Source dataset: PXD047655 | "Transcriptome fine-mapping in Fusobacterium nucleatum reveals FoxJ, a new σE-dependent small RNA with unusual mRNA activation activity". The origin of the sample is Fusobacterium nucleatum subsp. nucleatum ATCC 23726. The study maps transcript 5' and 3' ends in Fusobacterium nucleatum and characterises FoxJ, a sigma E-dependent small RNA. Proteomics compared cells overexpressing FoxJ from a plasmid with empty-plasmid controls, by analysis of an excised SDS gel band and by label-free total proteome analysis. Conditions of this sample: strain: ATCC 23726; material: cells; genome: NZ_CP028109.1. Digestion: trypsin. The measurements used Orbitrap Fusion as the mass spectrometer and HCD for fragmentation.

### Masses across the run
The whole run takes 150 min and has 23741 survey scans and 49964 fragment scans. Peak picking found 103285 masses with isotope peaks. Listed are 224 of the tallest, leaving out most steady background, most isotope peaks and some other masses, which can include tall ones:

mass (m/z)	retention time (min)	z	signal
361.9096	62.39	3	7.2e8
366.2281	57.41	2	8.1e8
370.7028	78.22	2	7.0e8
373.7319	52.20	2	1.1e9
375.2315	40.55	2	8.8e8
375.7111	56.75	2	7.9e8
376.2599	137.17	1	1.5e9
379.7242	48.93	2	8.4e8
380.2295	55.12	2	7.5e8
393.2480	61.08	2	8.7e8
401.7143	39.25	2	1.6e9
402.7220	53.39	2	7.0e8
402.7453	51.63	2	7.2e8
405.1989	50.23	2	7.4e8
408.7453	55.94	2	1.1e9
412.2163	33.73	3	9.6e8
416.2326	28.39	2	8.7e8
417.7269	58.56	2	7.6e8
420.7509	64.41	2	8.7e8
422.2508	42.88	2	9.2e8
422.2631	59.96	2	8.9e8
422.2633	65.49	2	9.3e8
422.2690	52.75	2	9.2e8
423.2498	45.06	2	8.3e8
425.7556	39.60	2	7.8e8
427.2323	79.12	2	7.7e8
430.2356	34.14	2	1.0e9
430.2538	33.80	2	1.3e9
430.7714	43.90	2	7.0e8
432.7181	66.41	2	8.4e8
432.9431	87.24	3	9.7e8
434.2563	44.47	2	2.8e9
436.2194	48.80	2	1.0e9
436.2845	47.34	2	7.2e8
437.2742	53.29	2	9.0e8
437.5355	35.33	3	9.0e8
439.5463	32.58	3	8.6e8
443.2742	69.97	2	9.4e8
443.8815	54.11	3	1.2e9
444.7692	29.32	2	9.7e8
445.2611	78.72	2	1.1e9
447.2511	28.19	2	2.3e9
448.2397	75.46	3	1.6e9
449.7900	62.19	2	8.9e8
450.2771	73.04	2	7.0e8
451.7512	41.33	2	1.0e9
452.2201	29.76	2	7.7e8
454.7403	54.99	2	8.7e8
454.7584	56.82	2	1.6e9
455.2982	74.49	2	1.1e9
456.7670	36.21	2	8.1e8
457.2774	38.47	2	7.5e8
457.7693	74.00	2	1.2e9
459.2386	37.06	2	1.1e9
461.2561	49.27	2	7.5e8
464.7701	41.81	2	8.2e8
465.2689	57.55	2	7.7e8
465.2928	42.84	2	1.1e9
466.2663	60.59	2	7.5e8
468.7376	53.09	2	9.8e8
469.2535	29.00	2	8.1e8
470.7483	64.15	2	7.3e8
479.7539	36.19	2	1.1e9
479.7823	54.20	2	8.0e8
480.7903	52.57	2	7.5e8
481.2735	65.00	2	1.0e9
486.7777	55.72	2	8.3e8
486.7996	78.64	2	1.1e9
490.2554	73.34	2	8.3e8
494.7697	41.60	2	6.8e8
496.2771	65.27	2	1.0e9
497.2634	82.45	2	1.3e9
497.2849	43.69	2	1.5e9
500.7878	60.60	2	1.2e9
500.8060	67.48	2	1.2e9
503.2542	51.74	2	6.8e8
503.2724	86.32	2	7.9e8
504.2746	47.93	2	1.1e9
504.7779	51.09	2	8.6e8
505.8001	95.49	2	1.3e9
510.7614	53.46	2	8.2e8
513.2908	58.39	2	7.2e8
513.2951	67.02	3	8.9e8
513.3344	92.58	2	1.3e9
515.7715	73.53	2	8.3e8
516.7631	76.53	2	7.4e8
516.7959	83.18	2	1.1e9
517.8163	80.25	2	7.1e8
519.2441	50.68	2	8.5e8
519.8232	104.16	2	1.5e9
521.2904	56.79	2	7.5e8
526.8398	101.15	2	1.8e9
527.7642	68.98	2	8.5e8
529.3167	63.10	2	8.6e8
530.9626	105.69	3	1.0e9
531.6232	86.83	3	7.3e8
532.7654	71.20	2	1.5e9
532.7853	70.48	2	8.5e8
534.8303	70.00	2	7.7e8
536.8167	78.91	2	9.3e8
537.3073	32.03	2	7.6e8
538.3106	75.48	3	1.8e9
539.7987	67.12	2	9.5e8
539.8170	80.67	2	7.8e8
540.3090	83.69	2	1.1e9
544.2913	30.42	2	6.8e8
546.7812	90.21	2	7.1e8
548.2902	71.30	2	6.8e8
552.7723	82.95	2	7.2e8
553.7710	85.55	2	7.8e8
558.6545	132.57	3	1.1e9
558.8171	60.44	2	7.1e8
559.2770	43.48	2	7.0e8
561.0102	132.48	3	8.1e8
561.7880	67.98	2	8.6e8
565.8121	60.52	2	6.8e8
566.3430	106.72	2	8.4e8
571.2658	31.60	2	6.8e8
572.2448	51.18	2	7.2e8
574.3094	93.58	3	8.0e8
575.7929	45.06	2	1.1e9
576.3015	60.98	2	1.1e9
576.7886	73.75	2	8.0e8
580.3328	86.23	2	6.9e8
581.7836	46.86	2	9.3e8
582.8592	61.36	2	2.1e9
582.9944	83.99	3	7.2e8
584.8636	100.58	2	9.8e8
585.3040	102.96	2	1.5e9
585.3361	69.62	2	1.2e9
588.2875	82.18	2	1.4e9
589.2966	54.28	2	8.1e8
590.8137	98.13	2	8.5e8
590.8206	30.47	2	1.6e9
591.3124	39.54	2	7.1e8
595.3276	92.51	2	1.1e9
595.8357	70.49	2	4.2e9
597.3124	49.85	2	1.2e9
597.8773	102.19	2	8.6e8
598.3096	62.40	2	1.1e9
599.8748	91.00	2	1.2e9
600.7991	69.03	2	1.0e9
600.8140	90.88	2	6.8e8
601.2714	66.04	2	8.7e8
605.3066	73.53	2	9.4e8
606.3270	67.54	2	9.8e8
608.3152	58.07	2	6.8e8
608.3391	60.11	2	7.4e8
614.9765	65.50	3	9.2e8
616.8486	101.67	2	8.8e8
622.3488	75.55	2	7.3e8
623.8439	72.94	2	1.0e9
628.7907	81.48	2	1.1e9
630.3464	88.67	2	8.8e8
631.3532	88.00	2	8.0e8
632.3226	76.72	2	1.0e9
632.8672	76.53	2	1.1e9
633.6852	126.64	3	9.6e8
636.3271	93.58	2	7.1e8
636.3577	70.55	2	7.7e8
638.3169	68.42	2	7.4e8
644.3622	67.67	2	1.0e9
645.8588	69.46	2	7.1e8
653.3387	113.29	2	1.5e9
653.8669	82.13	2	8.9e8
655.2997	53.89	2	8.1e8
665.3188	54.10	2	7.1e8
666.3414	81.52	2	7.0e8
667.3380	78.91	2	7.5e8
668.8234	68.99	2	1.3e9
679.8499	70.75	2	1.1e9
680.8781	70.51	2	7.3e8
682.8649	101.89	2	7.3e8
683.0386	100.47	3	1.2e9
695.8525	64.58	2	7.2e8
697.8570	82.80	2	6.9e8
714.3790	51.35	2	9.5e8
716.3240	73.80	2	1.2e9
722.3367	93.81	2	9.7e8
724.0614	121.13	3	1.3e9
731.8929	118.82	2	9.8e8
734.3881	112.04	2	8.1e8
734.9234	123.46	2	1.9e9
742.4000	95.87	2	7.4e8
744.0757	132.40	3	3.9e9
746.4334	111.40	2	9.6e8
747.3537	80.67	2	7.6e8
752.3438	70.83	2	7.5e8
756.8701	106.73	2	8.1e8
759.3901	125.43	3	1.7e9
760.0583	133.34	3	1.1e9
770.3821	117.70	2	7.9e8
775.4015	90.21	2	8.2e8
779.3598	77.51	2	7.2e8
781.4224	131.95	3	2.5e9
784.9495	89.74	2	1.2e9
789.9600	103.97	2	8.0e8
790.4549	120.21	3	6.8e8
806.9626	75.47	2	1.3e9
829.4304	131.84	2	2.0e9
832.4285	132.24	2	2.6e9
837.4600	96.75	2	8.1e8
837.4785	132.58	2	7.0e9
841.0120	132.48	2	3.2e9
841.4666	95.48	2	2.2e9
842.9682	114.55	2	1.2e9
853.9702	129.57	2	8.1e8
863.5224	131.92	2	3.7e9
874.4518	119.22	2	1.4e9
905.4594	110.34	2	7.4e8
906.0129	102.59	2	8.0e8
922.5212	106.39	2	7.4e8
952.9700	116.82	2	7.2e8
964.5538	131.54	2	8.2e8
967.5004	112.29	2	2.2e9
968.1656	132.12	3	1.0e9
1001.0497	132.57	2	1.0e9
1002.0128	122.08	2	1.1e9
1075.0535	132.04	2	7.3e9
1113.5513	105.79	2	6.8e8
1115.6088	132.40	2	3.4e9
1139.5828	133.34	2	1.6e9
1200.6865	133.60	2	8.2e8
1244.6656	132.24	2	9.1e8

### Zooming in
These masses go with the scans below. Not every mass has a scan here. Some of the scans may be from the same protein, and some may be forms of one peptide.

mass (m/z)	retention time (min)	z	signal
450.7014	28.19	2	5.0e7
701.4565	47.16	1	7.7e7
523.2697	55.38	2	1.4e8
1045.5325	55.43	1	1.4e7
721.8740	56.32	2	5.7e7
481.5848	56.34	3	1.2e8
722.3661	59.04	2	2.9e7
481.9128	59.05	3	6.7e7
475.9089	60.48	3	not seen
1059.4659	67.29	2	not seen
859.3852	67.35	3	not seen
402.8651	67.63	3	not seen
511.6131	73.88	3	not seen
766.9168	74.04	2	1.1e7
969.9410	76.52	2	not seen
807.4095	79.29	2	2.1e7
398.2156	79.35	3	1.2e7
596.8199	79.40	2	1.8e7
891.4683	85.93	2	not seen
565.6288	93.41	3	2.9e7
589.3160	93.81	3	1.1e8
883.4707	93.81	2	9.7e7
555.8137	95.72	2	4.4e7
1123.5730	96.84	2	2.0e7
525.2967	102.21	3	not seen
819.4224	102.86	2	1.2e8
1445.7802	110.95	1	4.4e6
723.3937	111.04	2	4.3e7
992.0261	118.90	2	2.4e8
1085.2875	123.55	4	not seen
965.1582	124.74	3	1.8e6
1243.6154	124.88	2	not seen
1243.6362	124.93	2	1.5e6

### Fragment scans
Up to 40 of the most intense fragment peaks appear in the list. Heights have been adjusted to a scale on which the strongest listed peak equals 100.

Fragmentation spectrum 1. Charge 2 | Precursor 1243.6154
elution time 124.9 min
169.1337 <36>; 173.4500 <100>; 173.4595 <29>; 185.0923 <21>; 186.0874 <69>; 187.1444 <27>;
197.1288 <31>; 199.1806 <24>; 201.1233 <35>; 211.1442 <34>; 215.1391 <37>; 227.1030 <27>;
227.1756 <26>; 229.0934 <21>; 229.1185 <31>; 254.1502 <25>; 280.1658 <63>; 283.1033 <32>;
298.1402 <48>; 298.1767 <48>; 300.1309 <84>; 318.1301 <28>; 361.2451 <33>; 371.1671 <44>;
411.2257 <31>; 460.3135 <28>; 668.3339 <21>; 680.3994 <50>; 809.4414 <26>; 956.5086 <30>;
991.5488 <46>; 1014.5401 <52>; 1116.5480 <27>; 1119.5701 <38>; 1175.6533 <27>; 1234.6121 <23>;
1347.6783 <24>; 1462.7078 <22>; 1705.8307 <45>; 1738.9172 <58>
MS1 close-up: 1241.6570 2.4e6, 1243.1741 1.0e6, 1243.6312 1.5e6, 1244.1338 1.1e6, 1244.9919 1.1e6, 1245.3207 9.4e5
Peaks accounted for: 361.2451: y3 | 460.3135: y4 | 680.3994: y6 | 809.4414: y7 | 956.5086: y8 | 1119.5701: y9 | 1234.6121: y10 | 1347.6783: y11 | 1462.7078: y12 | 1705.8307: y15 | 186.0874: b2 | 300.1309: b3 | 371.1671: b4 | 668.3339: b7 | 283.1033: b3-NH3 | 280.1658: int. PVT-H2O | 298.1767: int. PVT
Match: ANNAPVTIGSVDLDYFEGYVTLK (prob. 0.90)

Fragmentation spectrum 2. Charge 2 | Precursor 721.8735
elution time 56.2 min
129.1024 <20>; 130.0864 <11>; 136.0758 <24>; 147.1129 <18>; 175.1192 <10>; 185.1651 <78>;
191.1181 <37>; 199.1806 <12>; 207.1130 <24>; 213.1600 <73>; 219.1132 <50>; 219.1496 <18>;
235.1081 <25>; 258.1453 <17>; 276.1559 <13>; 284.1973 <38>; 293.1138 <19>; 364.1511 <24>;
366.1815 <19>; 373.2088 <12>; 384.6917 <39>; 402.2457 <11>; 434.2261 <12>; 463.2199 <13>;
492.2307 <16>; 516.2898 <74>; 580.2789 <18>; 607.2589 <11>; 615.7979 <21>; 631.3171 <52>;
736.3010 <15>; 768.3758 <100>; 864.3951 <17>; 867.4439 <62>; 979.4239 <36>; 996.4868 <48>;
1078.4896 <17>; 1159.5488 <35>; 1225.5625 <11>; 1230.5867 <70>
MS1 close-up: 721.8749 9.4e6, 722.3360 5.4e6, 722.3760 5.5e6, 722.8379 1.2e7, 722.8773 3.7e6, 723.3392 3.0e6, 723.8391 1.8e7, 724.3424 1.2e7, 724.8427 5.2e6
Peaks accounted for: 175.1192: y1 | 402.2457: y4 | 516.2898: y5 | 631.3171: y6 | 768.3758: y7 | 384.6917: y7^2+ | 867.4439: y8 | 434.2261: y8^2+ | 996.4868: y9 | 1159.5488: y10 | 580.2789: y10^2+ | 1230.5867: y11 | 615.7979: y11^2+ | 213.1600: b2 | 284.1973: b3 | 185.1651: a2 | 207.1130: int. AY-CO | 235.1081: int. AY | 293.1138: int. YE | 364.1511: int. AYE | 463.2199: int. VAYE | 136.0758: imm(Y)
Match: IVAYEVHDNGIGR (prob. 0.99)
Probable co-eluting peptide: FAFVDKEDSEEK/2 at m/z 722.34, with 147.1129: y1 | 219.1132: b2 | 276.1559: y2 | 366.1815: b3 | 492.2307: y4 | 607.2589: y5 | 736.3010: y6 | 864.3951: y7 | 979.4239: y8 | 1078.4896: y9 | 1225.5625: y10

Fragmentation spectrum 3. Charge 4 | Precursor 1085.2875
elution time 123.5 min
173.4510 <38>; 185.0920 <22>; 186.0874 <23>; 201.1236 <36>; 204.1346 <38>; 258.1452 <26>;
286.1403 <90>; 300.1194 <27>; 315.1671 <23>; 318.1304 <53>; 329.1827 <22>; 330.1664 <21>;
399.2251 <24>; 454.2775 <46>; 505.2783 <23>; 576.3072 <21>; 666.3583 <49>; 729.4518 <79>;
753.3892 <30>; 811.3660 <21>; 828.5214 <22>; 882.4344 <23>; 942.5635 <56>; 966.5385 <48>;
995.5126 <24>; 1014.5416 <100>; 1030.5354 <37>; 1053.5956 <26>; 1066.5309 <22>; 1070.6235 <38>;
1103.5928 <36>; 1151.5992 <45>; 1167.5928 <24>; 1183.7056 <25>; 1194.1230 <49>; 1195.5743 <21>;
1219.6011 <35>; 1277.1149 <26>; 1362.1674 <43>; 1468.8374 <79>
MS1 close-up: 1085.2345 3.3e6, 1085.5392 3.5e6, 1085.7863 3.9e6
Peaks accounted for: nothing assigned
Match: no reliable match

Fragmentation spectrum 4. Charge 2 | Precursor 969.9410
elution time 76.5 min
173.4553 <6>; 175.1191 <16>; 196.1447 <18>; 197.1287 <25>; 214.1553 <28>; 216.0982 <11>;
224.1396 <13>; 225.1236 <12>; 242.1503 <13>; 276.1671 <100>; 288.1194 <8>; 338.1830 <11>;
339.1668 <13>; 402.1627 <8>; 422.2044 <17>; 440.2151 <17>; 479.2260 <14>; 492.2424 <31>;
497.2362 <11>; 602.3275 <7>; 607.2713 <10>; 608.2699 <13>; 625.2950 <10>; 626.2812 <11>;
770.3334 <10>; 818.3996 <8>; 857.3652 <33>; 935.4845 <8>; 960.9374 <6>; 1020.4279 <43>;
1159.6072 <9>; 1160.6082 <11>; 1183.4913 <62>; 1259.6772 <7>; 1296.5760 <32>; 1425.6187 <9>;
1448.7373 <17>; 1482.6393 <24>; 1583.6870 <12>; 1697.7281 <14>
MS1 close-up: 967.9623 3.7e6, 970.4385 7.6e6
Peaks accounted for: 175.1191: y1 | 276.1671: y2 | 492.2424: y4 | 607.2713: y5 | 770.3334: y6 | 857.3652: y7 | 1020.4279: y8 | 1183.4913: y9 | 1296.5760: y10 | 1425.6187: y11 | 1482.6393: y12 | 1583.6870: y13 | 1697.7281: y14 | 242.1503: b2 | 224.1396: b2-H2O | 225.1236: b2-NH3 | 338.1830: b3-H2O | 339.1668: b3-NH3 | 440.2151: b4-NH3 | 497.2362: b5-NH3 | 625.2950: b6-H2O | 626.2812: b6-NH3 | 214.1553: a2 | 960.9374: prec-H2O^2+ | 216.0982: int. NT | 288.1194: int. TGE | 402.1627: int. NTGE
Match: QLNTGEIYYSYDTDTR (prob. 0.99)

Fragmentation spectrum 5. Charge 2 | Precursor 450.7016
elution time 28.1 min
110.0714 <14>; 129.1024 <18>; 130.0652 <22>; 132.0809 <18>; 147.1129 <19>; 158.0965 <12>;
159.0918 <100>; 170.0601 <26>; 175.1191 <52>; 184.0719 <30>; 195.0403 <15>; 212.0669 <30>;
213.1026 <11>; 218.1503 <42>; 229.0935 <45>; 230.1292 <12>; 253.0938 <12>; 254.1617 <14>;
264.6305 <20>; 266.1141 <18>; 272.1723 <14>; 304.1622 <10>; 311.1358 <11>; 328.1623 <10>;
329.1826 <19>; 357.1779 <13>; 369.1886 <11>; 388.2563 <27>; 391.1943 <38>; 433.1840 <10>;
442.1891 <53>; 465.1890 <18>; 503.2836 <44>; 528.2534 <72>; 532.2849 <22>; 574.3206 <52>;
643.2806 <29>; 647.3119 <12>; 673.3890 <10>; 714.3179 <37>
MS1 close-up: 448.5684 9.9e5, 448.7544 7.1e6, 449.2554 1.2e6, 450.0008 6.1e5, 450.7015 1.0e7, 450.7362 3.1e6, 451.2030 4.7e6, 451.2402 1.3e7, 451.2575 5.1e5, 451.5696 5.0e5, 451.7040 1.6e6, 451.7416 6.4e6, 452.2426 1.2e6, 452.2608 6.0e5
Peaks accounted for: 175.1191: y1 | 304.1622: y2 | 391.1943: y3 | 528.2534: y4 | 264.6305: y4^2+ | 643.2806: y5 | 714.3179: y6 | 230.1292: a2 | 442.1891: prec-NH3^2+ | 253.0938: int. DH | 110.0714: imm(H) | 159.0918: imm(W)
Match: WADHSER (prob. 0.99)

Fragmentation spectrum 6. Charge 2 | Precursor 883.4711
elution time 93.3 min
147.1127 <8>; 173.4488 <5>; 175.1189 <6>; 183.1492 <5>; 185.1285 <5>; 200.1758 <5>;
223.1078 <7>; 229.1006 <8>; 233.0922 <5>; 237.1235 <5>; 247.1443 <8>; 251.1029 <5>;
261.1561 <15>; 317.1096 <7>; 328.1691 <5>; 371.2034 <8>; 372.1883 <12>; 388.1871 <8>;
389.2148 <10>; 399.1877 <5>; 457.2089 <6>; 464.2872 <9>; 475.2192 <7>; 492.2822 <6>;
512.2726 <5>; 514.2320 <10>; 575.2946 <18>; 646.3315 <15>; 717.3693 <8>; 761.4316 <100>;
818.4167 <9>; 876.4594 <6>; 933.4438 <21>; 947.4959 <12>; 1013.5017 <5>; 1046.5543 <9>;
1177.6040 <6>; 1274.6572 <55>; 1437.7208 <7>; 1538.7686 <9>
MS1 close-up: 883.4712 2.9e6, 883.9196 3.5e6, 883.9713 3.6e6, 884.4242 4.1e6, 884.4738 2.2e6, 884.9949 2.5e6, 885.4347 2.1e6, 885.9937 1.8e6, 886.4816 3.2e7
Peaks accounted for: 175.1189: y1 | 761.4316: y7 | 876.4594: y8 | 947.4959: y9 | 1046.5543: y10 | 1177.6040: y11 | 1274.6572: y12 | 1437.7208: y13 | 1538.7686: y14 | 492.2822: b4 | 200.1758: a2 | 464.2872: a4 | 185.1285: int. LA | 229.1006: int. PM | 328.1691: int. PMV | 514.2320: int. PMVAD
Match: KVTYPMVADPTGFLAR (prob. 0.99)

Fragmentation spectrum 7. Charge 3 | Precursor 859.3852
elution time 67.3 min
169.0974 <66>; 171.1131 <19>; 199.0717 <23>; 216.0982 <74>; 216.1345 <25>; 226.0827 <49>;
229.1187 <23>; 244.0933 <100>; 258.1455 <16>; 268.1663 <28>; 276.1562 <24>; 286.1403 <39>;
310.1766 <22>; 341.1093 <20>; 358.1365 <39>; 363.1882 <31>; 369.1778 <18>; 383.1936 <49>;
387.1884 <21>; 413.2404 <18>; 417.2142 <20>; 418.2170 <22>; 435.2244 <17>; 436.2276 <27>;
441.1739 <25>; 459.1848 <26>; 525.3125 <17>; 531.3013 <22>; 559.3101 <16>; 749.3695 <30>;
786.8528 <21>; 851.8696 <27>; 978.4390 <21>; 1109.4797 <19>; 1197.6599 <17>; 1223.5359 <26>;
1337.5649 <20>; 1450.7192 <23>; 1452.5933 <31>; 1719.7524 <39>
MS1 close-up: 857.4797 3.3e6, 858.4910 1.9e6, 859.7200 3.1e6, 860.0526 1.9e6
Peaks accounted for: 276.1562: y2 | 363.1882: y3 | 749.3695: y6 | 978.4390: y8 | 1109.4797: y9 | 1337.5649: y11 | 1452.5933: y12 | 1719.7524: y15 | 244.0933: b2 | 358.1365: b3 | 459.1848: b4 | 258.1455: y2-H2O | 851.8696: y15-NH3^2+ | 226.0827: b2-H2O | 341.1093: b3-NH3 | 441.1739: b4-H2O | 216.0982: a2 | 169.0974: int. PA | 171.1131: int. GI | 216.1345: int. SK | 229.1187: int. LD | 268.1663: int. GIP | 286.1403: int. LDG | 369.1778: int. KEE-H2O | 383.1936: int. DGIP | 387.1884: int. KEE
Match: NENTLDGIPAVDNNMNDKEESKE (prob. 0.99)

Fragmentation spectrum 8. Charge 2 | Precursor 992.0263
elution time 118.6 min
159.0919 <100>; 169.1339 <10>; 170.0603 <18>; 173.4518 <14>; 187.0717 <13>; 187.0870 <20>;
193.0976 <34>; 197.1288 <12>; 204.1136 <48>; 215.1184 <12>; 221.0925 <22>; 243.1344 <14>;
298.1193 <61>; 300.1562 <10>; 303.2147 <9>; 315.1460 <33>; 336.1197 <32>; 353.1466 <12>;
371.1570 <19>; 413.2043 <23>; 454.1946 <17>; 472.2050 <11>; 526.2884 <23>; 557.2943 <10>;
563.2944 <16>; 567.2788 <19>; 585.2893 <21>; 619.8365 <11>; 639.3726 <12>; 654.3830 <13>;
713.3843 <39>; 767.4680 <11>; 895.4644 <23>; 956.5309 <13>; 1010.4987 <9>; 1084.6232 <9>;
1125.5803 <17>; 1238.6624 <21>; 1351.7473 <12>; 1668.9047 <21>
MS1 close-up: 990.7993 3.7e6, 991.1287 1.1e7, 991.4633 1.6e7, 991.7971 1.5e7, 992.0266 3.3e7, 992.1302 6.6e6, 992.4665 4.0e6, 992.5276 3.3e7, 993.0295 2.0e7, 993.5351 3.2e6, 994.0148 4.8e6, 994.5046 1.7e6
Peaks accounted for: 956.5309: y9 | 1084.6232: y10 | 1668.9047: y16 | 315.1460: b2 | 243.1344: y2-H2O | 300.1562: y3-H2O | 298.1193: b2-NH3 | 1010.4987: b9-NH3 | 371.1570: int. PGSE | 413.2043: int. PSLD | 472.2050: int. PGSET | 526.2884: int. PSLDL | 585.2893: int. PGSETL | 639.3726: int. PSLDLI | 159.0919: imm(W)
Match: WQPGSETLKPSLDLIGEL (prob. 0.60)

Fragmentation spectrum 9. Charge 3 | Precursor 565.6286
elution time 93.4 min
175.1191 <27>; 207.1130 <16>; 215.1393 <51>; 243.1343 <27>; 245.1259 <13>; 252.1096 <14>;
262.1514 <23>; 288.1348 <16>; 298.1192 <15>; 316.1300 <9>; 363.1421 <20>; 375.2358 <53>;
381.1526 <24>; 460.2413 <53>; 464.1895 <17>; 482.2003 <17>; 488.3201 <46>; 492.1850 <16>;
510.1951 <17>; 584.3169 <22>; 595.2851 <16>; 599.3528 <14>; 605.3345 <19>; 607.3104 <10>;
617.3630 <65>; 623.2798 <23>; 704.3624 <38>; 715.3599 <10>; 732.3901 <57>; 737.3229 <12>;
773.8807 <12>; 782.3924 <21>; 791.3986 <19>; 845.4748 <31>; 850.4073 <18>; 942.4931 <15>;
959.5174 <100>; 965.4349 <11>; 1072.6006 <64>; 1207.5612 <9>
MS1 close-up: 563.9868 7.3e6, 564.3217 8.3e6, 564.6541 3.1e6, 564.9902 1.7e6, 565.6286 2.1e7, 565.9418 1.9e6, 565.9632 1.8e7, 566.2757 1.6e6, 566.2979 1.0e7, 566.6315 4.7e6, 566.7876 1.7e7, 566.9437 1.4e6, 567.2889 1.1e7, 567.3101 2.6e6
Peaks accounted for: 175.1191: y1 | 262.1514: y2 | 375.2358: y3 | 488.3201: y4 | 617.3630: y5 | 732.3901: y6 | 845.4748: y7 | 959.5174: y8 | 1072.6006: y9 | 605.3345: y10^2+ | 791.3986: y13^2+ | 243.1343: b2 | 623.2798: b5 | 850.4073: b7 | 1207.5612: b10 | 245.1259: y2-NH3 | 599.3528: y5-H2O | 715.3599: y6-NH3 | 942.4931: y8-NH3 | 782.3924: y13-H2O^2+ | 595.2851: b10-H2O^2+ | 215.1393: a2 | 252.1096: int. NH | 363.1421: int. ENH-H2O | 381.1526: int. ENH | 510.1951: int. EENH
Match: IEENHLNLDEILSR (prob. 0.99)

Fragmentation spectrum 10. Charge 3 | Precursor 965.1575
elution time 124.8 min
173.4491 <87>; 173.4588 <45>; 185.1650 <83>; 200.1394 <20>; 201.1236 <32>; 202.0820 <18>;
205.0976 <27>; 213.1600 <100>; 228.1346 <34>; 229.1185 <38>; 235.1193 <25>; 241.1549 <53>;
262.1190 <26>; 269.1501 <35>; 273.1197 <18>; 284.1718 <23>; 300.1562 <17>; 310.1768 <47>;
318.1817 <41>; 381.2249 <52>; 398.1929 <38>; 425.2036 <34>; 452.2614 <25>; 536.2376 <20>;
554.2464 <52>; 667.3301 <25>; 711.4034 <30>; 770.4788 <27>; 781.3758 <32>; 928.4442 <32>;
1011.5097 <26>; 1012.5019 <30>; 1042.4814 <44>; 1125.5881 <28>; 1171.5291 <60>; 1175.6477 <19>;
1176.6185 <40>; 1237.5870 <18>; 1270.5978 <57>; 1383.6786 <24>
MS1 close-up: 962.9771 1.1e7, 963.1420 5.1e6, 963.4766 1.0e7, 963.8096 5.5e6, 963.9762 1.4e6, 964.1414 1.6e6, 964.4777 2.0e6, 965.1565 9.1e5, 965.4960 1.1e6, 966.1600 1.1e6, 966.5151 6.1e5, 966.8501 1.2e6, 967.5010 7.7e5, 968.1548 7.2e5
Peaks accounted for: 310.1768: y2 | 425.2036: y3 | 554.2464: y4 | 667.3301: y5 | 781.3758: y6 | 928.4442: y7 | 1042.4814: y8 | 1171.5291: y9 | 1270.5978: y10 | 1383.6786: y11 | 213.1600: b2 | 711.4034: b7 | 1011.5097: b10 | 536.2376: y4-H2O | 185.1650: a2 | 200.1394: int. NI-CO | 201.1236: int. VE-CO | 202.0820: int. NS | 228.1346: int. NI | 229.1185: int. VE | 262.1190: int. NF | 273.1197: int. NSA | 300.1562: int. GEL
Match: IVVN[Deamidated]GNINGELLNSAIVENFNIEDYK selected as M+1 (prob. 0.75) or IVVNGN[Deamidated]INGELLNSAIVENFNIEDYK selected as M+1 (prob. 0.10) or IVVNGNIN[Deamidated]GELLNSAIVENFNIEDYK selected as M+1 (prob. 0.05)

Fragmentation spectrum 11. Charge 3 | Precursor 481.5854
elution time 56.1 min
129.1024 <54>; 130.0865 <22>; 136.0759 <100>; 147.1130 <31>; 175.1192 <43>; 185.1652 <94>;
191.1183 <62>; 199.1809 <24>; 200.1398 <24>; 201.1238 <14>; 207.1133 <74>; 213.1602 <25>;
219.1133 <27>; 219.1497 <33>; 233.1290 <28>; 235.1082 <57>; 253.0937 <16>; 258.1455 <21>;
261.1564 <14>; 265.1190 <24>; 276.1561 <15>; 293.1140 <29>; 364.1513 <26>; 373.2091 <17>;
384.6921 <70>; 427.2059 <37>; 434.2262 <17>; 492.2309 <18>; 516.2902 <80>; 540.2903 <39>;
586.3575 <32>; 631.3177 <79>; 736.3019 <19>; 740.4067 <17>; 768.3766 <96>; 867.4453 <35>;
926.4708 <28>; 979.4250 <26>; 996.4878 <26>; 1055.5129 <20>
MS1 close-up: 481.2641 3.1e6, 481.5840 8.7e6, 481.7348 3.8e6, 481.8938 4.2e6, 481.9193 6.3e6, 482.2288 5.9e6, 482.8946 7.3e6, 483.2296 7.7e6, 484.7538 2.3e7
Same neutral mass as scan 2, at another charge and at about the same time. Recurring here: that scan's y1, y5, y6, y7, y7^2+, y8, y8^2+ and y9.
Peaks accounted for: 175.1192: y1 | 516.2902: y5 | 631.3177: y6 | 768.3766: y7 | 384.6921: y7^2+ | 867.4453: y8 | 434.2262: y8^2+ | 996.4878: y9 | 213.1602: b2 | 185.1652: a2 | 207.1133: int. AY-CO | 235.1082: int. AY | 253.0937: int. HD | 265.1190: int. YE-CO | 293.1140: int. YE | 364.1513: int. AYE | 136.0759: imm(Y)
Match: IVAYEVHDNGIGR (prob. 0.99)

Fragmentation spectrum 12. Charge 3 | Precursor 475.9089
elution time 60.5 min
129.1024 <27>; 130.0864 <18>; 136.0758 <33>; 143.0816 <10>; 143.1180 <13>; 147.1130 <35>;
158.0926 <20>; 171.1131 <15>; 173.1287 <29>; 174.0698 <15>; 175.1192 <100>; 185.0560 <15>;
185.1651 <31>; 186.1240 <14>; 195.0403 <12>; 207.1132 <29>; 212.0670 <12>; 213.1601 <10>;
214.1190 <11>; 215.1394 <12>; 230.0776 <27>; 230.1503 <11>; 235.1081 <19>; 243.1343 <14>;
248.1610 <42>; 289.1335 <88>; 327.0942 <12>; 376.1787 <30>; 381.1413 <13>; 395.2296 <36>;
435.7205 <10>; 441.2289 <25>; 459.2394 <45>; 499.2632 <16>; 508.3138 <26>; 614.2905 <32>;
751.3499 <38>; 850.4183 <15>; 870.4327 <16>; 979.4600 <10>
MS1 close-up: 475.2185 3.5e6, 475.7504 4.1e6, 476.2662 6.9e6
Relative to scan 2, this peptide measures about 17.03 Da lighter. The peaks in common include that scan's b2 and y1. Moved by the same mass, divided by the ion's charge: scan 2's y5 to 499.2632, y6 to 614.2905, y7 to 751.3499, y7^2+ to 376.1787, y8 to 850.4183.
Peaks accounted for: 175.1192: y1 | 499.2632: y5 | 614.2905: y6 | 751.3499: y7 | 376.1787: y7^2+ | 850.4183: y8 | 979.4600: y9 | 213.1601: b2 | 158.0926: y1-NH3 | 185.1651: a2 | 136.0758: imm(Y)
Match: IVAYEVHDN[Ammonia-loss]GIGR (prob. 0.70)

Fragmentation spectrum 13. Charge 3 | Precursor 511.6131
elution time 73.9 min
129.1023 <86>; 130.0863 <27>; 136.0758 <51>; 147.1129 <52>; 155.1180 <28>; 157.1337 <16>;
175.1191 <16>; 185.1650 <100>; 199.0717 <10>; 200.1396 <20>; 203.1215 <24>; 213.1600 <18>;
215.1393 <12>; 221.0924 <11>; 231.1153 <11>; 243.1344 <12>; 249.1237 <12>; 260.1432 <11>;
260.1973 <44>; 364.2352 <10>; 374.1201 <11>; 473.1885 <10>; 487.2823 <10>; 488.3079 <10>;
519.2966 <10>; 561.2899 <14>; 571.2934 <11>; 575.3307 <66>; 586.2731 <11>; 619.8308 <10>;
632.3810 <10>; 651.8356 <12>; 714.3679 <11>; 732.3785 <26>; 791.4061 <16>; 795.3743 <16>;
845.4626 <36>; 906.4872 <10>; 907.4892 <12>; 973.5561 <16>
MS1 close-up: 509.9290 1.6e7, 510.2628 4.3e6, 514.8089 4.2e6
Peaks accounted for: 147.1129: y1 | 260.1973: y2 | 488.3079: y4 | 732.3785: y6 | 845.4626: y7 | 973.5561: y8 | 487.2823: y8^2+ | 213.1600: b2 | 129.1023: y1-H2O | 130.0863: y1-NH3 | 714.3679: y6-H2O | 651.8356: y11-H2O^2+ | 185.1650: a2 | 215.1393: int. IE-CO | 243.1344: int. IE | 260.1432: int. MK | 374.1201: int. EDE | 473.1885: int. EDEV
Match: VIESMKIEDEVIK (prob. 0.99)

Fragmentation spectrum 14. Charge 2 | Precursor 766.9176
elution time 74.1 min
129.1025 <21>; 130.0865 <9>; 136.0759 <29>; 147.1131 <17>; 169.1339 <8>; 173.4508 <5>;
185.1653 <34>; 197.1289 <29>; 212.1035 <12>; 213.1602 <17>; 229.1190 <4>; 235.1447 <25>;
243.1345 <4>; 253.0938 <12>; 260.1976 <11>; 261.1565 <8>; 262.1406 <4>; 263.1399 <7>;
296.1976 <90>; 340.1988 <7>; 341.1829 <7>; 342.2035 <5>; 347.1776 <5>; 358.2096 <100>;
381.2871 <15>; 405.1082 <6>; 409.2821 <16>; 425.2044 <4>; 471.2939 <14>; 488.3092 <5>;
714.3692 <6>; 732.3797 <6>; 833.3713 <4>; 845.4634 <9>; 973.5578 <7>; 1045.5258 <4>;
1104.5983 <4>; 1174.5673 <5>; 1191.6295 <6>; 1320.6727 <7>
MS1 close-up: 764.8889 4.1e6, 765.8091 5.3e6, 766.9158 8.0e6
Same neutral mass as scan 13, in a different charge state and at about the same time. Shared peaks include scan 13's b2, y1, y2, y4, y6, y7 and y8.
Peaks accounted for: 147.1131: y1 | 260.1976: y2 | 488.3092: y4 | 732.3797: y6 | 845.4634: y7 | 973.5578: y8 | 1104.5983: y9 | 1191.6295: y10 | 1320.6727: y11 | 213.1602: b2 | 342.2035: b3 | 1045.5258: b9 | 1174.5673: b10 | 129.1025: y1-H2O | 130.0865: y1-NH3 | 714.3692: y6-H2O | 185.1653: a2 | 347.1776: int. SMK
Match: VIESMKIEDEVIK (prob. 0.99)

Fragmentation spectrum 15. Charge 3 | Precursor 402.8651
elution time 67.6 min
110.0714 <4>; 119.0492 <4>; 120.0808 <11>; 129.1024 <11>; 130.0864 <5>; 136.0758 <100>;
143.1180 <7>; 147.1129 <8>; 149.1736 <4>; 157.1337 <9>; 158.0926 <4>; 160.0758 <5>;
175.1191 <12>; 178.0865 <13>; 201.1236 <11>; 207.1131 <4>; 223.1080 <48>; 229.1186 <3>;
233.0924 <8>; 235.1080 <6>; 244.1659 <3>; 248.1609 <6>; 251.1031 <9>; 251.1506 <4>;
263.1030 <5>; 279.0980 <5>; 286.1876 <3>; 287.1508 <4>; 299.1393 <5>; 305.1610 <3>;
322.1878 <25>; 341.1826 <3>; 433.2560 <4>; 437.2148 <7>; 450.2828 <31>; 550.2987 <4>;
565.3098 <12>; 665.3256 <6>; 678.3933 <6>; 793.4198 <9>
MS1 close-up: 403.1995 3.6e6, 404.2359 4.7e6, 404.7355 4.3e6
Peaks accounted for: 147.1129: y1 | 450.2828: y3 | 565.3098: y4 | 678.3933: y5 | 793.4198: y6 | 251.1031: b2 | 129.1024: y1-H2O | 130.0864: y1-NH3 | 286.1876: y2-NH3 | 433.2560: y3-NH3 | 233.0924: b2-H2O | 223.1080: a2 | 201.1236: int. DI-CO | 229.1186: int. DI | 235.1080: int. DF-CO | 263.1030: int. DF | 279.0980: int. YD | 120.0808: imm(F) | 136.0758: imm(Y)
Match: SYYDIDFRK (prob. 0.99)

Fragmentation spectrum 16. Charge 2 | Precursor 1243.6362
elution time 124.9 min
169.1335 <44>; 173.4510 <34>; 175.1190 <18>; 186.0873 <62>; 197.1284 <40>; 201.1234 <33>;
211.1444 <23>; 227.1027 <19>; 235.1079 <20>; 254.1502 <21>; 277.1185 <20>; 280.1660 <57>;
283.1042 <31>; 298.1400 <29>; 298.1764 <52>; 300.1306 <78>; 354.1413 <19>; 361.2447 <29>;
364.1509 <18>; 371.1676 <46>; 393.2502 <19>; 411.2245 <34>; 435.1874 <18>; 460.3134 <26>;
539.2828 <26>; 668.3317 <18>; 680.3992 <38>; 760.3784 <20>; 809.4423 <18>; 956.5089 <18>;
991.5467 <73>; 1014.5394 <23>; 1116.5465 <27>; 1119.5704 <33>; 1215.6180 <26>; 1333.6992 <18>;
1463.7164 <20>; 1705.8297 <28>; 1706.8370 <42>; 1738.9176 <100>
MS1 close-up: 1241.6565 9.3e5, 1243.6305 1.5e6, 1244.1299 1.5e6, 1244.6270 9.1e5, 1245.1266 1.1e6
The same precursor as scan 1 and at about the same time. The peaks in common include that scan's b7, y3, y4, y6, y7, y8, y9 and y15.
Peaks accounted for: 361.2447: y3 | 460.3134: y4 | 680.3992: y6 | 809.4423: y7 | 956.5089: y8 | 1119.5704: y9 | 1705.8297: y15 | 186.0873: b2 | 300.1306: b3 | 371.1676: b4 | 668.3317: b7 | 283.1042: b3-NH3 | 354.1413: b4-NH3 | 280.1660: int. PVT-H2O | 298.1764: int. PVT | 1706.8370: y15 M+1
Match: ANNAPVTIGSVDLDYFEGYVTLK (prob. 0.90)

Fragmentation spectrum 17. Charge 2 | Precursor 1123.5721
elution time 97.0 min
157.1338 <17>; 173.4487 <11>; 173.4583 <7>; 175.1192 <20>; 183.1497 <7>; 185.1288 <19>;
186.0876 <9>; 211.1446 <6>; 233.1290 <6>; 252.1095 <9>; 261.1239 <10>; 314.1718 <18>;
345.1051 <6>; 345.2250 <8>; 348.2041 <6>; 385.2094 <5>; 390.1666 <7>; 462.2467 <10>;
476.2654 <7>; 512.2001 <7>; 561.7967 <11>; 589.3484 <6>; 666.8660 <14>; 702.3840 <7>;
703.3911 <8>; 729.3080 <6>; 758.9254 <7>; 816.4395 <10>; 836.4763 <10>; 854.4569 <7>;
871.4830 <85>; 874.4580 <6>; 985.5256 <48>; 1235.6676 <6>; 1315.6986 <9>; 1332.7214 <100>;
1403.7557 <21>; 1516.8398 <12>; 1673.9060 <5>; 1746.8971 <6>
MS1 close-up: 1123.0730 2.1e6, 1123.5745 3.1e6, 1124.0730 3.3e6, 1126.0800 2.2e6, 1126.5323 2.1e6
Peaks accounted for: nothing assigned
Match: not identified

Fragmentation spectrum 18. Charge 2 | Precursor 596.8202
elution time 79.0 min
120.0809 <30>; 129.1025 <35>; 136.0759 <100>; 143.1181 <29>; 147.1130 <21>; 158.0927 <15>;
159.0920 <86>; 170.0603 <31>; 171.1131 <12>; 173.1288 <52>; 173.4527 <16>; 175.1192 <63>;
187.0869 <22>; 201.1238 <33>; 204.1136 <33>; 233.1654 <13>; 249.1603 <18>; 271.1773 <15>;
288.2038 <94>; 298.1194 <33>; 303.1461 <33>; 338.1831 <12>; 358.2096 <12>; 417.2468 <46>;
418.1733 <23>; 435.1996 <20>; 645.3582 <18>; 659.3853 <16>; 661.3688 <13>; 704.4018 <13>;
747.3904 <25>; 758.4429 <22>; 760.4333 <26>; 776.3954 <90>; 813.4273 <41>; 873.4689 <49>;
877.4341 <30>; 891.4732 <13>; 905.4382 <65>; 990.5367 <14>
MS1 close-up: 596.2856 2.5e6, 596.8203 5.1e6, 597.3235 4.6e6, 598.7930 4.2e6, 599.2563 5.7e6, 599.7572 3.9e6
Peaks accounted for: 175.1192: y1 | 288.2038: y2 | 417.2468: y3 | 645.3582: y5 | 758.4429: y6 | 873.4689: y7 | 435.1996: b3 | 661.3688: b5 | 776.3954: b6 | 905.4382: b7 | 158.0927: y1-NH3 | 271.1773: y2-NH3 | 303.1461: b2-NH3 | 418.1733: b3-NH3 | 136.0759: imm(Y)
Match: YRDILDEIR (prob. 0.99)

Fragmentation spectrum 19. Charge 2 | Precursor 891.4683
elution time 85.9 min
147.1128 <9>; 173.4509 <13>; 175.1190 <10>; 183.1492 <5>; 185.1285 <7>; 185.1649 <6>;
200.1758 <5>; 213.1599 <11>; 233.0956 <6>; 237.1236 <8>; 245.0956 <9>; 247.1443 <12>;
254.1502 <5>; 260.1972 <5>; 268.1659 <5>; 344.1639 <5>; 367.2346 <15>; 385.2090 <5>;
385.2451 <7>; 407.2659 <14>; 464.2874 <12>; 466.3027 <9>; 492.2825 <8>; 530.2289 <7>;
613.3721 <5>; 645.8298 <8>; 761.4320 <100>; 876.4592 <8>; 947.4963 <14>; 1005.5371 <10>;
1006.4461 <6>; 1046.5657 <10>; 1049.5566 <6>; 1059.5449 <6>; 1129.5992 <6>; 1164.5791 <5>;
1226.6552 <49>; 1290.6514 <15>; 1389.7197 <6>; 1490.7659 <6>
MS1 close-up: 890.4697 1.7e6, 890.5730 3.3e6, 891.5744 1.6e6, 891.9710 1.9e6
Compared with scan 6, this peptide measures about 15.99 Da heavier. Recurring here: that scan's b4, y1, y7, y8, y9 and y10. Moved by the same mass: that scan's y12 to 1290.6514.
Peaks accounted for: 175.1190: y1 | 761.4320: y7 | 876.4592: y8 | 947.4963: y9 | 1046.5657: y10 | 1290.6514: y12 | 645.8298: y12^2+ | 492.2825: b4 | 1129.5992: y11-CH4SO | 1226.6552: y12-CH4SO | 1389.7197: y13-CH4SO | 1490.7659: y14-CH4SO | 200.1758: a2 | 464.2874: a4 | 344.1639: int. PM[Oxidation]V | 530.2289: int. PM[Oxidation]VAD
Match: KVTYPM[Oxidation]VADPTGFLAR (prob. 0.90)

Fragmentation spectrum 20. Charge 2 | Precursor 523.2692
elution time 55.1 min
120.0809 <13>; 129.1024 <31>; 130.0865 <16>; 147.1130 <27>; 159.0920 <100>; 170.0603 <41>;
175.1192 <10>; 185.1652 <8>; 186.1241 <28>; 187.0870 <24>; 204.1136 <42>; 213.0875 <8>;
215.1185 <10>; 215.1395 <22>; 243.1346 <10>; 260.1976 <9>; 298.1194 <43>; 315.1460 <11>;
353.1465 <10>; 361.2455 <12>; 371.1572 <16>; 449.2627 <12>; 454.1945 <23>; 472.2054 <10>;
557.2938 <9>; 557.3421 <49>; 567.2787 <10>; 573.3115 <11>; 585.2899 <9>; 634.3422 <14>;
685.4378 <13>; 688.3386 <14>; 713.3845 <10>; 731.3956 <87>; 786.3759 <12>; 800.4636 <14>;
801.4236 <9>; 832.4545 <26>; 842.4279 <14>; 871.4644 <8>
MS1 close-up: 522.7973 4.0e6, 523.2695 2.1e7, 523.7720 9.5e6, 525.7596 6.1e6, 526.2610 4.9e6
Peaks accounted for: 147.1130: y1 | 260.1976: y2 | 361.2455: y3 | 634.3422: y6 | 731.3956: y7 | 315.1460: b2 | 129.1024: y1-H2O | 130.0865: y1-NH3 | 713.3845: y7-H2O | 842.4279: y8-NH3 | 298.1194: b2-NH3 | 215.1395: int. TL | 371.1572: int. PGSE | 472.2054: int. PGSET | 585.2899: int. PGSETL | 159.0920: imm(W)
Match: WQPGSETLK (prob. 0.99)

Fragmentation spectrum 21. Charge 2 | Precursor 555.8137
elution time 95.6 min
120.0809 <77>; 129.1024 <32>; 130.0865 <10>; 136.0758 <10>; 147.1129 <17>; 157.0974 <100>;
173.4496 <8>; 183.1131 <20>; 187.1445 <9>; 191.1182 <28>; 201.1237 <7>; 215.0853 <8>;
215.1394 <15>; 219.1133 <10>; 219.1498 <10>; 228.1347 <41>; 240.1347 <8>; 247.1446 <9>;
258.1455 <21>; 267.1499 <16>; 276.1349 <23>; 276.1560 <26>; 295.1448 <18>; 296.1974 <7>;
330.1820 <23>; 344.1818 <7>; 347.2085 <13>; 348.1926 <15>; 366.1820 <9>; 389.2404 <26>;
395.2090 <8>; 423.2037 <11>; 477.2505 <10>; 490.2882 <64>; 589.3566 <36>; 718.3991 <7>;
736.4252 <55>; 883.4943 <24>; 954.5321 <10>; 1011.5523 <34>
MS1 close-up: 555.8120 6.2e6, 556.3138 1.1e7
Peaks accounted for: 147.1129: y1 | 276.1560: y2 | 389.2404: y3 | 490.2882: y4 | 589.3566: y5 | 736.4252: y6 | 883.4943: y7 | 954.5321: y8 | 1011.5523: y9 | 157.0974: b2 | 228.1347: b3 | 130.0865: y1-NH3 | 258.1455: y2-H2O | 129.1024: a2 | 183.1131: int. VT-H2O | 187.1445: int. TL-CO | 191.1182: int. AF-CO | 201.1237: int. VT | 215.1394: int. TL | 219.1133: int. AF | 219.1498: int. FV-CO | 247.1446: int. FV | 267.1499: int. FF-CO | 276.1349: int. GAF | 295.1448: int. FF | 330.1820: int. FVT-H2O | 344.1818: int. TLE | 348.1926: int. FVT | 366.1820: int. AFF | 423.2037: int. GAFF | 120.0809: imm(F)
Match: VGAFFVTLEK (prob. 0.99)

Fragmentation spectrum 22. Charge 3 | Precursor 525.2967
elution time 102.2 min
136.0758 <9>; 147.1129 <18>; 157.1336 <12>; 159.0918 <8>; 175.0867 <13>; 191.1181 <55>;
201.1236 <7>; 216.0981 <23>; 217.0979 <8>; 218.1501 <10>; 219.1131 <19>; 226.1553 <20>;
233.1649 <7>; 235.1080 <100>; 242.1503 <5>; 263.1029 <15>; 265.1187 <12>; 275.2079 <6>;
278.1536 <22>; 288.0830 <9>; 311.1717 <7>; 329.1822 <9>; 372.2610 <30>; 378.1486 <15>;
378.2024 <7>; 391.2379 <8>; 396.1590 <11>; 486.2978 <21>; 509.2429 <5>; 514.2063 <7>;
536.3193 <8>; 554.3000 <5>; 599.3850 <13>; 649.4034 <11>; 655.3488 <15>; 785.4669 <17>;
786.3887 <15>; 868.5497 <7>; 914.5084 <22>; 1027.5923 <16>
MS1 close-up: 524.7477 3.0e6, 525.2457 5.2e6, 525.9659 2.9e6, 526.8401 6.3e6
Peaks accounted for: 147.1129: y1 | 275.2079: y2 | 372.2610: y3 | 599.3850: y5 | 785.4669: y6 | 914.5084: y7 | 1027.5923: y8 | 219.1131: b2 | 191.1181: a2 | 311.1717: int. LSQ-H2O | 329.1822: int. LSQ | 159.0918: imm(W)
Match: AFLSQIEWLNPKK (prob. 0.99)
Probable co-eluting peptide: DFMTYIMK/2 at m/z 524.75, with 263.1029: b2 | 278.1536: y2 | 391.2379: y3 | 554.3000: y4 | 655.3488: y5 | 786.3887: y6

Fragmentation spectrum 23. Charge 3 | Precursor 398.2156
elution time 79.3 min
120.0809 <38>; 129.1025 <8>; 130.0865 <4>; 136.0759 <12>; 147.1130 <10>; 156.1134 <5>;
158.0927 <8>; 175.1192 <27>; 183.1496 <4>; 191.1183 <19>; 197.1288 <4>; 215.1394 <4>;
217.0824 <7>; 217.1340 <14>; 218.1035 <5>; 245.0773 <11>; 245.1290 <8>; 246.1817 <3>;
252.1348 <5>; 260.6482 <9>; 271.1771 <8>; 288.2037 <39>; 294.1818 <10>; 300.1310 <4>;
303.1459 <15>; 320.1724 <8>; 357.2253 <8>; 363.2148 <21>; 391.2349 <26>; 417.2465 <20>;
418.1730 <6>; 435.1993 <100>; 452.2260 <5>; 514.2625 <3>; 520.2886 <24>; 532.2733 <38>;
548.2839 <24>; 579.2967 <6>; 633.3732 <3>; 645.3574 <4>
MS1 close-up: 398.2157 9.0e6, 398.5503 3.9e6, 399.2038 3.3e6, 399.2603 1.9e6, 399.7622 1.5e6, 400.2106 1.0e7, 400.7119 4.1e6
The same neutral mass as scan 18, at another charge and at about the same time. The peaks in common include scan 18's b3, y1, y2, y3 and y5.
Peaks accounted for: 175.1192: y1 | 288.2037: y2 | 417.2465: y3 | 532.2733: y4 | 645.3574: y5 | 320.1724: b2 | 435.1993: b3 | 218.1035: b3^2+ | 548.2839: b4 | 158.0927: y1-NH3 | 271.1771: y2-NH3 | 514.2625: y4-H2O | 303.1459: b2-NH3 | 418.1730: b3-NH3 | 520.2886: a4 | 217.0824: int. DE-CO | 245.0773: int. DE | 136.0759: imm(Y)
Match: YRDILDEIR (prob. 0.99)

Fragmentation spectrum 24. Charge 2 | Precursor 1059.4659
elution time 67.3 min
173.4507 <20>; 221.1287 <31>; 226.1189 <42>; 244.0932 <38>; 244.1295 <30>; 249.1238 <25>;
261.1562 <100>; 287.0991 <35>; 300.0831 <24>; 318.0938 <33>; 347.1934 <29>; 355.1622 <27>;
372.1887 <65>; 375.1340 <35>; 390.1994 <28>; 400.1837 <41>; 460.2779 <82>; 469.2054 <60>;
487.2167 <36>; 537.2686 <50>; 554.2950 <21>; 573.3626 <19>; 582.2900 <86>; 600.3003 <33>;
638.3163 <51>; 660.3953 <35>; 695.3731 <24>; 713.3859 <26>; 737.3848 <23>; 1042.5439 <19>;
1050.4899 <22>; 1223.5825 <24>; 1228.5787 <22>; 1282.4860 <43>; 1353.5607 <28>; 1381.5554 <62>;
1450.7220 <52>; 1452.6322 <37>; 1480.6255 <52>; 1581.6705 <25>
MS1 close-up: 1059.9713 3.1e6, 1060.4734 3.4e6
Peaks accounted for: 261.1562: y2 | 390.1994: y3 | 537.2686: y4 | 638.3163: y5 | 737.3848: y6 | 318.0938: b3 | 1282.4860: b11 | 1381.5554: b12 | 1480.6255: b13 | 1581.6705: b14 | 244.1295: y2-NH3 | 372.1887: y3-H2O | 300.0831: b3-H2O | 1353.5607: a12 | 1452.6322: a13
Match: DSDYENSDREAVVTFENK (prob. 0.90)

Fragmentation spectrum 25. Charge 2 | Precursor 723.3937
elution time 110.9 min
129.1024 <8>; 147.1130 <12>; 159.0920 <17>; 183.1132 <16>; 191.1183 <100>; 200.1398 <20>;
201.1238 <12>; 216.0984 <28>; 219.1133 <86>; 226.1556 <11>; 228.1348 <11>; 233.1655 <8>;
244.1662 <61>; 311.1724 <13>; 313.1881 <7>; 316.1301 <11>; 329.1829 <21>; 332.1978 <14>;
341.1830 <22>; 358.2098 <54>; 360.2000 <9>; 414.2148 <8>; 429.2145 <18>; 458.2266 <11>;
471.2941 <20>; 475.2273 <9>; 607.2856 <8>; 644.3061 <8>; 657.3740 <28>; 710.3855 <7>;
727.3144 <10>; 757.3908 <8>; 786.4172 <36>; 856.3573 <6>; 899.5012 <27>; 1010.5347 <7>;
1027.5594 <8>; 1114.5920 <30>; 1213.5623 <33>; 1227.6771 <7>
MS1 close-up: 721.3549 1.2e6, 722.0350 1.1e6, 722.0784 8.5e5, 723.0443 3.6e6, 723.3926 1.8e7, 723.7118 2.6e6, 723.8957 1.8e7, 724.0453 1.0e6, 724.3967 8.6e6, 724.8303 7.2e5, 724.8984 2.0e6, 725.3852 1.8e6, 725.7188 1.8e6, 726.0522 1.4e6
Against scan 22, the neutral mass is about 128.10 Da lighter. The peaks in common include scan 22's b2 and y1. Moved by the same mass: scan 22's y3 to 244.1662 (y2 here), y5 to 471.2941 (y4 here), y6 to 657.3740 (y5 here), y7 to 786.4172 (y6 here), y8 to 899.5012 (y7 here).
Peaks accounted for: 147.1130: y1 | 244.1662: y2 | 358.2098: y3 | 471.2941: y4 | 657.3740: y5 | 786.4172: y6 | 899.5012: y7 | 1027.5594: y8 | 1114.5920: y9 | 1227.6771: y10 | 219.1133: b2 | 332.1978: b3 | 129.1024: y1-H2O | 226.1556: y2-H2O | 341.1830: y3-NH3 | 1010.5347: y8-NH3 | 191.1183: a2 | 183.1132: int. LS-H2O | 201.1238: int. LS | 216.0984: int. SQ | 311.1724: int. LSQ-H2O | 316.1301: int. EW | 329.1829: int. LSQ | 414.2148: int. WLN | 429.2145: int. IEW | 458.2266: int. SQIE | 159.0920: imm(W)
Match: AFLSQIEWLNPK (prob. 0.99)
Probable co-eluting peptide: QVVSVSAGLIPFLEHDDANR/3 at m/z 723.04, with 228.1348: b2 | 360.2000: y3 | 475.2273: y4 | 727.3144: y6 | 856.3573: y7 | 1213.5623: y10

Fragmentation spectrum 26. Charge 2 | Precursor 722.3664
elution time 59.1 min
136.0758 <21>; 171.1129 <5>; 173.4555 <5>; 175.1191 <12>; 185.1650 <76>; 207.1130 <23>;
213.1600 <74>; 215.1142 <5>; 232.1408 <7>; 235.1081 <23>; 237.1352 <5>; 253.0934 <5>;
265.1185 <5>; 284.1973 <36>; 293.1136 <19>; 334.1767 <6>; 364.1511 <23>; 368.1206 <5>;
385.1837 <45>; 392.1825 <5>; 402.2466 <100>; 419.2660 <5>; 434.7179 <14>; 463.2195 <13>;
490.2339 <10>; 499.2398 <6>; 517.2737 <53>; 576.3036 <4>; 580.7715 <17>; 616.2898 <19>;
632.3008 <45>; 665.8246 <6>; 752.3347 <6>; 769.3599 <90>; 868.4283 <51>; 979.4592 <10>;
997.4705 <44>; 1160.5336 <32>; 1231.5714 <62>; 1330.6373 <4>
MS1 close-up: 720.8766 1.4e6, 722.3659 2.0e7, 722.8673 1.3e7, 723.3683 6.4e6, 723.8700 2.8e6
Relative to scan 11, the neutral mass is about 0.98 Da heavier. The peaks in common include scan 11's b2 and y1. Moved by the same mass, divided by the ion's charge: scan 11's y5 to 517.2737, y6 to 632.3008, y7 to 769.3599, y7^2+ to 385.1837, y8 to 868.4283.
Peaks accounted for: 175.1191: y1 | 232.1408: y2 | 402.2466: y4 | 517.2737: y5 | 632.3008: y6 | 769.3599: y7 | 385.1837: y7^2+ | 868.4283: y8 | 434.7179: y8^2+ | 997.4705: y9 | 499.2398: y9^2+ | 1160.5336: y10 | 580.7715: y10^2+ | 1231.5714: y11 | 616.2898: y11^2+ | 1330.6373: y12 | 665.8246: y12^2+ | 213.1600: b2 | 284.1973: b3 | 576.3036: b5 | 215.1142: y2-NH3 | 752.3347: y7-NH3 | 979.4592: y9-H2O | 490.2339: y9-H2O^2+ | 185.1650: a2 | 171.1129: int. VA | 207.1130: int. AY-CO | 235.1081: int. AY | 237.1352: int. VH | 253.0934: int. HD | 265.1185: int. YE-CO | 293.1136: int. YE | 334.1767: int. VAY | 364.1511: int. AYE | 368.1206: int. HDN[Deamidated] | 392.1825: int. YEV | 463.2195: int. VAYE | 136.0758: imm(Y)
Match: IVAYEVHDN[Deamidated]GIGR (prob. 0.99)

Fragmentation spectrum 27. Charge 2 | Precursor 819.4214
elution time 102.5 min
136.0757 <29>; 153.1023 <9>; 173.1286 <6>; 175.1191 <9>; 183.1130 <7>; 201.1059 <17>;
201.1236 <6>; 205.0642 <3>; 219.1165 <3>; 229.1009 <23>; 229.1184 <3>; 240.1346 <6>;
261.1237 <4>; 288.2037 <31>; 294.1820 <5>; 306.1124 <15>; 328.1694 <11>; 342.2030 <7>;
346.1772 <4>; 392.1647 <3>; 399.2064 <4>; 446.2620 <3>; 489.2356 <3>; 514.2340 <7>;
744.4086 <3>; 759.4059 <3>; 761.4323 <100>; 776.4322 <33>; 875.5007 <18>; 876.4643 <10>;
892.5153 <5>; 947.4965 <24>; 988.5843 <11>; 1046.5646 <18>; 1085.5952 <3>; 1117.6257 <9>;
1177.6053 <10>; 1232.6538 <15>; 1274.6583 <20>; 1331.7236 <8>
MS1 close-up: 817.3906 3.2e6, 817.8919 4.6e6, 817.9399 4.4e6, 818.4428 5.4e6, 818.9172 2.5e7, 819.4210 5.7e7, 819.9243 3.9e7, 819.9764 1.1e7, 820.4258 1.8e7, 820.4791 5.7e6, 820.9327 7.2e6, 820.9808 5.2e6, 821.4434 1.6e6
Relative to scan 6, the neutral mass is about 128.10 Da lighter. Shared peaks include that scan's y1, y7, y8, y9, y10, y11 and y12.
Peaks accounted for: 175.1191: y1 | 761.4323: y7 | 876.4643: y8 | 947.4965: y9 | 1046.5646: y10 | 1177.6053: y11 | 1274.6583: y12 | 201.1236: b2 | 744.4086: y7-NH3 | 183.1130: b2-H2O | 346.1772: b3-H2O | 173.1286: a2 | 201.1059: int. PM-CO | 229.1009: int. PM | 261.1237: int. YP | 328.1694: int. PMV | 392.1647: int. YPM | 399.2064: int. PMVA | 514.2340: int. PMVAD | 136.0757: imm(Y)
Match: VTYPMVADPTGFLAR (prob. 0.99)

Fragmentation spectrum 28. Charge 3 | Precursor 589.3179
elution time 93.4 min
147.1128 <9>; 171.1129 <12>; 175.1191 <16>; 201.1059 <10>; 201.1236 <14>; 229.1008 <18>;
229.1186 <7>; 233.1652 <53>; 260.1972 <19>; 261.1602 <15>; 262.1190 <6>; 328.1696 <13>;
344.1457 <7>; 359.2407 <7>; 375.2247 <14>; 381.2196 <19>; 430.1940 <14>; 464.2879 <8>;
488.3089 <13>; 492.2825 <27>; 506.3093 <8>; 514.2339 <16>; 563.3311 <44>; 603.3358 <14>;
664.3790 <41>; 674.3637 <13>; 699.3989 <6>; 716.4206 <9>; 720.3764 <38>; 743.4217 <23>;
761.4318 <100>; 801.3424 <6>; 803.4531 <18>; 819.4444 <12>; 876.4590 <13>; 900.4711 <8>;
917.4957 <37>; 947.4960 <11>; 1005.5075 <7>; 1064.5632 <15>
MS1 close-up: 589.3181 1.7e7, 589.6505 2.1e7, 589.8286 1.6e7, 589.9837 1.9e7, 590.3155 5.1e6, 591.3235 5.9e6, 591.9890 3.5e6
Same neutral mass as scan 6, in a different charge state and at about the same time. Recurring here: that scan's b4, y1, y7, y8 and y9.
Peaks accounted for: 175.1191: y1 | 359.2407: y3 | 506.3093: y4 | 563.3311: y5 | 664.3790: y6 | 761.4318: y7 | 381.2196: y7^2+ | 876.4590: y8 | 947.4960: y9 | 492.2825: b4 | 720.3764: b6 | 819.4444: b7 | 1005.5075: b9 | 743.4217: y7-H2O | 464.2879: a4 | 171.1129: int. VA | 201.1059: int. PM-CO | 201.1236: int. VT | 229.1008: int. PM | 233.1652: int. FL-CO | 261.1602: int. FL | 328.1696: int. PMV | 514.2339: int. PMVAD
Match: KVTYPMVADPTGFLAR (prob. 0.99)

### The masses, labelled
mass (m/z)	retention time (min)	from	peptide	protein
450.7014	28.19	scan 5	WADHSER	ahpC
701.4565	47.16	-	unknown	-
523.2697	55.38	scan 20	WQPGSETLK	ahpC
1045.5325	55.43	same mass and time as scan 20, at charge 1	WQPGSETLK	ahpC
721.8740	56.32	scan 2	IVAYEVHDNGIGR	ahpC
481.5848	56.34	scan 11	IVAYEVHDNGIGR	ahpC
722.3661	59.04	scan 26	IVAYEVHDN[Deamidated]GIGR	ahpC
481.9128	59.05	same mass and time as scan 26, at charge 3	IVAYEVHDN[Deamidated]GIGR	ahpC
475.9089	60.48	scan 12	IVAYEVHDN[Ammonia-loss]GIGR (uncertain)	ahpC, if the peptide is right
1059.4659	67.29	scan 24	DSDYENSDREAVVTFENK	TIGR03545 family protein (D5RC54)
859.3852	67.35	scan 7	NENTLDGIPAVDNNMNDKEESKE	Uncharacterized protein (D5R9W8)
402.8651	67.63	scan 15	SYYDIDFRK	TIGR03545 family protein (D5RC54)
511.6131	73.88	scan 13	VIESMKIEDEVIK	TIGR03545 family protein (D5RC54)
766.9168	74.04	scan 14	VIESMKIEDEVIK	TIGR03545 family protein (D5RC54)
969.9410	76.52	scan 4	QLNTGEIYYSYDTDTR	TIGR03545 family protein (D5RC54)
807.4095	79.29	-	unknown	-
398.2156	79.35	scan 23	YRDILDEIR	TIGR03545 family protein (D5RC54)
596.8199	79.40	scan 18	YRDILDEIR	TIGR03545 family protein (D5RC54)
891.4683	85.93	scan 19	KVTYPM[Oxidation]VADPTGFLAR	ahpC
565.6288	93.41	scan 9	IEENHLNLDEILSR	TIGR03545 family protein (D5RC54)
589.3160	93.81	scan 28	KVTYPMVADPTGFLAR	ahpC
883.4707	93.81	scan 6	KVTYPMVADPTGFLAR	ahpC
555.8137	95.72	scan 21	VGAFFVTLEK	Uncharacterized protein (D5R9W8)
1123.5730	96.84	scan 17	unknown	-
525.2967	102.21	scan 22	AFLSQIEWLNPKK	Uncharacterized protein (D5R9W8)
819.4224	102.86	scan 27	VTYPMVADPTGFLAR	ahpC
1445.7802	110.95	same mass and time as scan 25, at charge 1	AFLSQIEWLNPK	Uncharacterized protein (D5R9W8)
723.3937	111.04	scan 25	AFLSQIEWLNPK	Uncharacterized protein (D5R9W8)
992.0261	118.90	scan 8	WQPGSETLKPSLDLIGEL (uncertain)	ahpC, if the peptide is right
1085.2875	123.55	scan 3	unknown	-
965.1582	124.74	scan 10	IVVN[Deamidated]GNINGELLNSAIVENFNIEDYK selected as M+1 (uncertain)	Uncharacterized protein (D5R9W8)
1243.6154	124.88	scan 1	ANNAPVTIGSVDLDYFEGYVTLK	TIGR03545 family protein (D5RC54)
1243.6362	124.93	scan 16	ANNAPVTIGSVDLDYFEGYVTLK	TIGR03545 family protein (D5RC54)

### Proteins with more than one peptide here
- Scans 1, 4, 9, 13, 14, 15, 16, 18, 23 and 24: 7 peptides of TIGR03545 family protein (HMPREF0397_0789, D5RC54). These scans cover residues 38-60, 82-90, 108-125, 150-163, 278-286, 418-430 and 439-454 of its 495 residues.
- Scans 2, 5, 6, 11, 19, 20, 26, 27 and 28: 5 peptides of Alkyl hydroperoxide reductase C (ahpC, D5RDF0). These scans cover residues 84-90, 93-108, 133-145 and 171-179 of its 188 residues. Scans 8 and 12 may belong here too.
- Scans 7, 10, 21, 22 and 25: 5 peptides of Uncharacterized protein (HMPREF0397_0003, D5R9W8). These scans cover residues 151-163, 183-192, 269-294 and 307-329 of its 329 residues.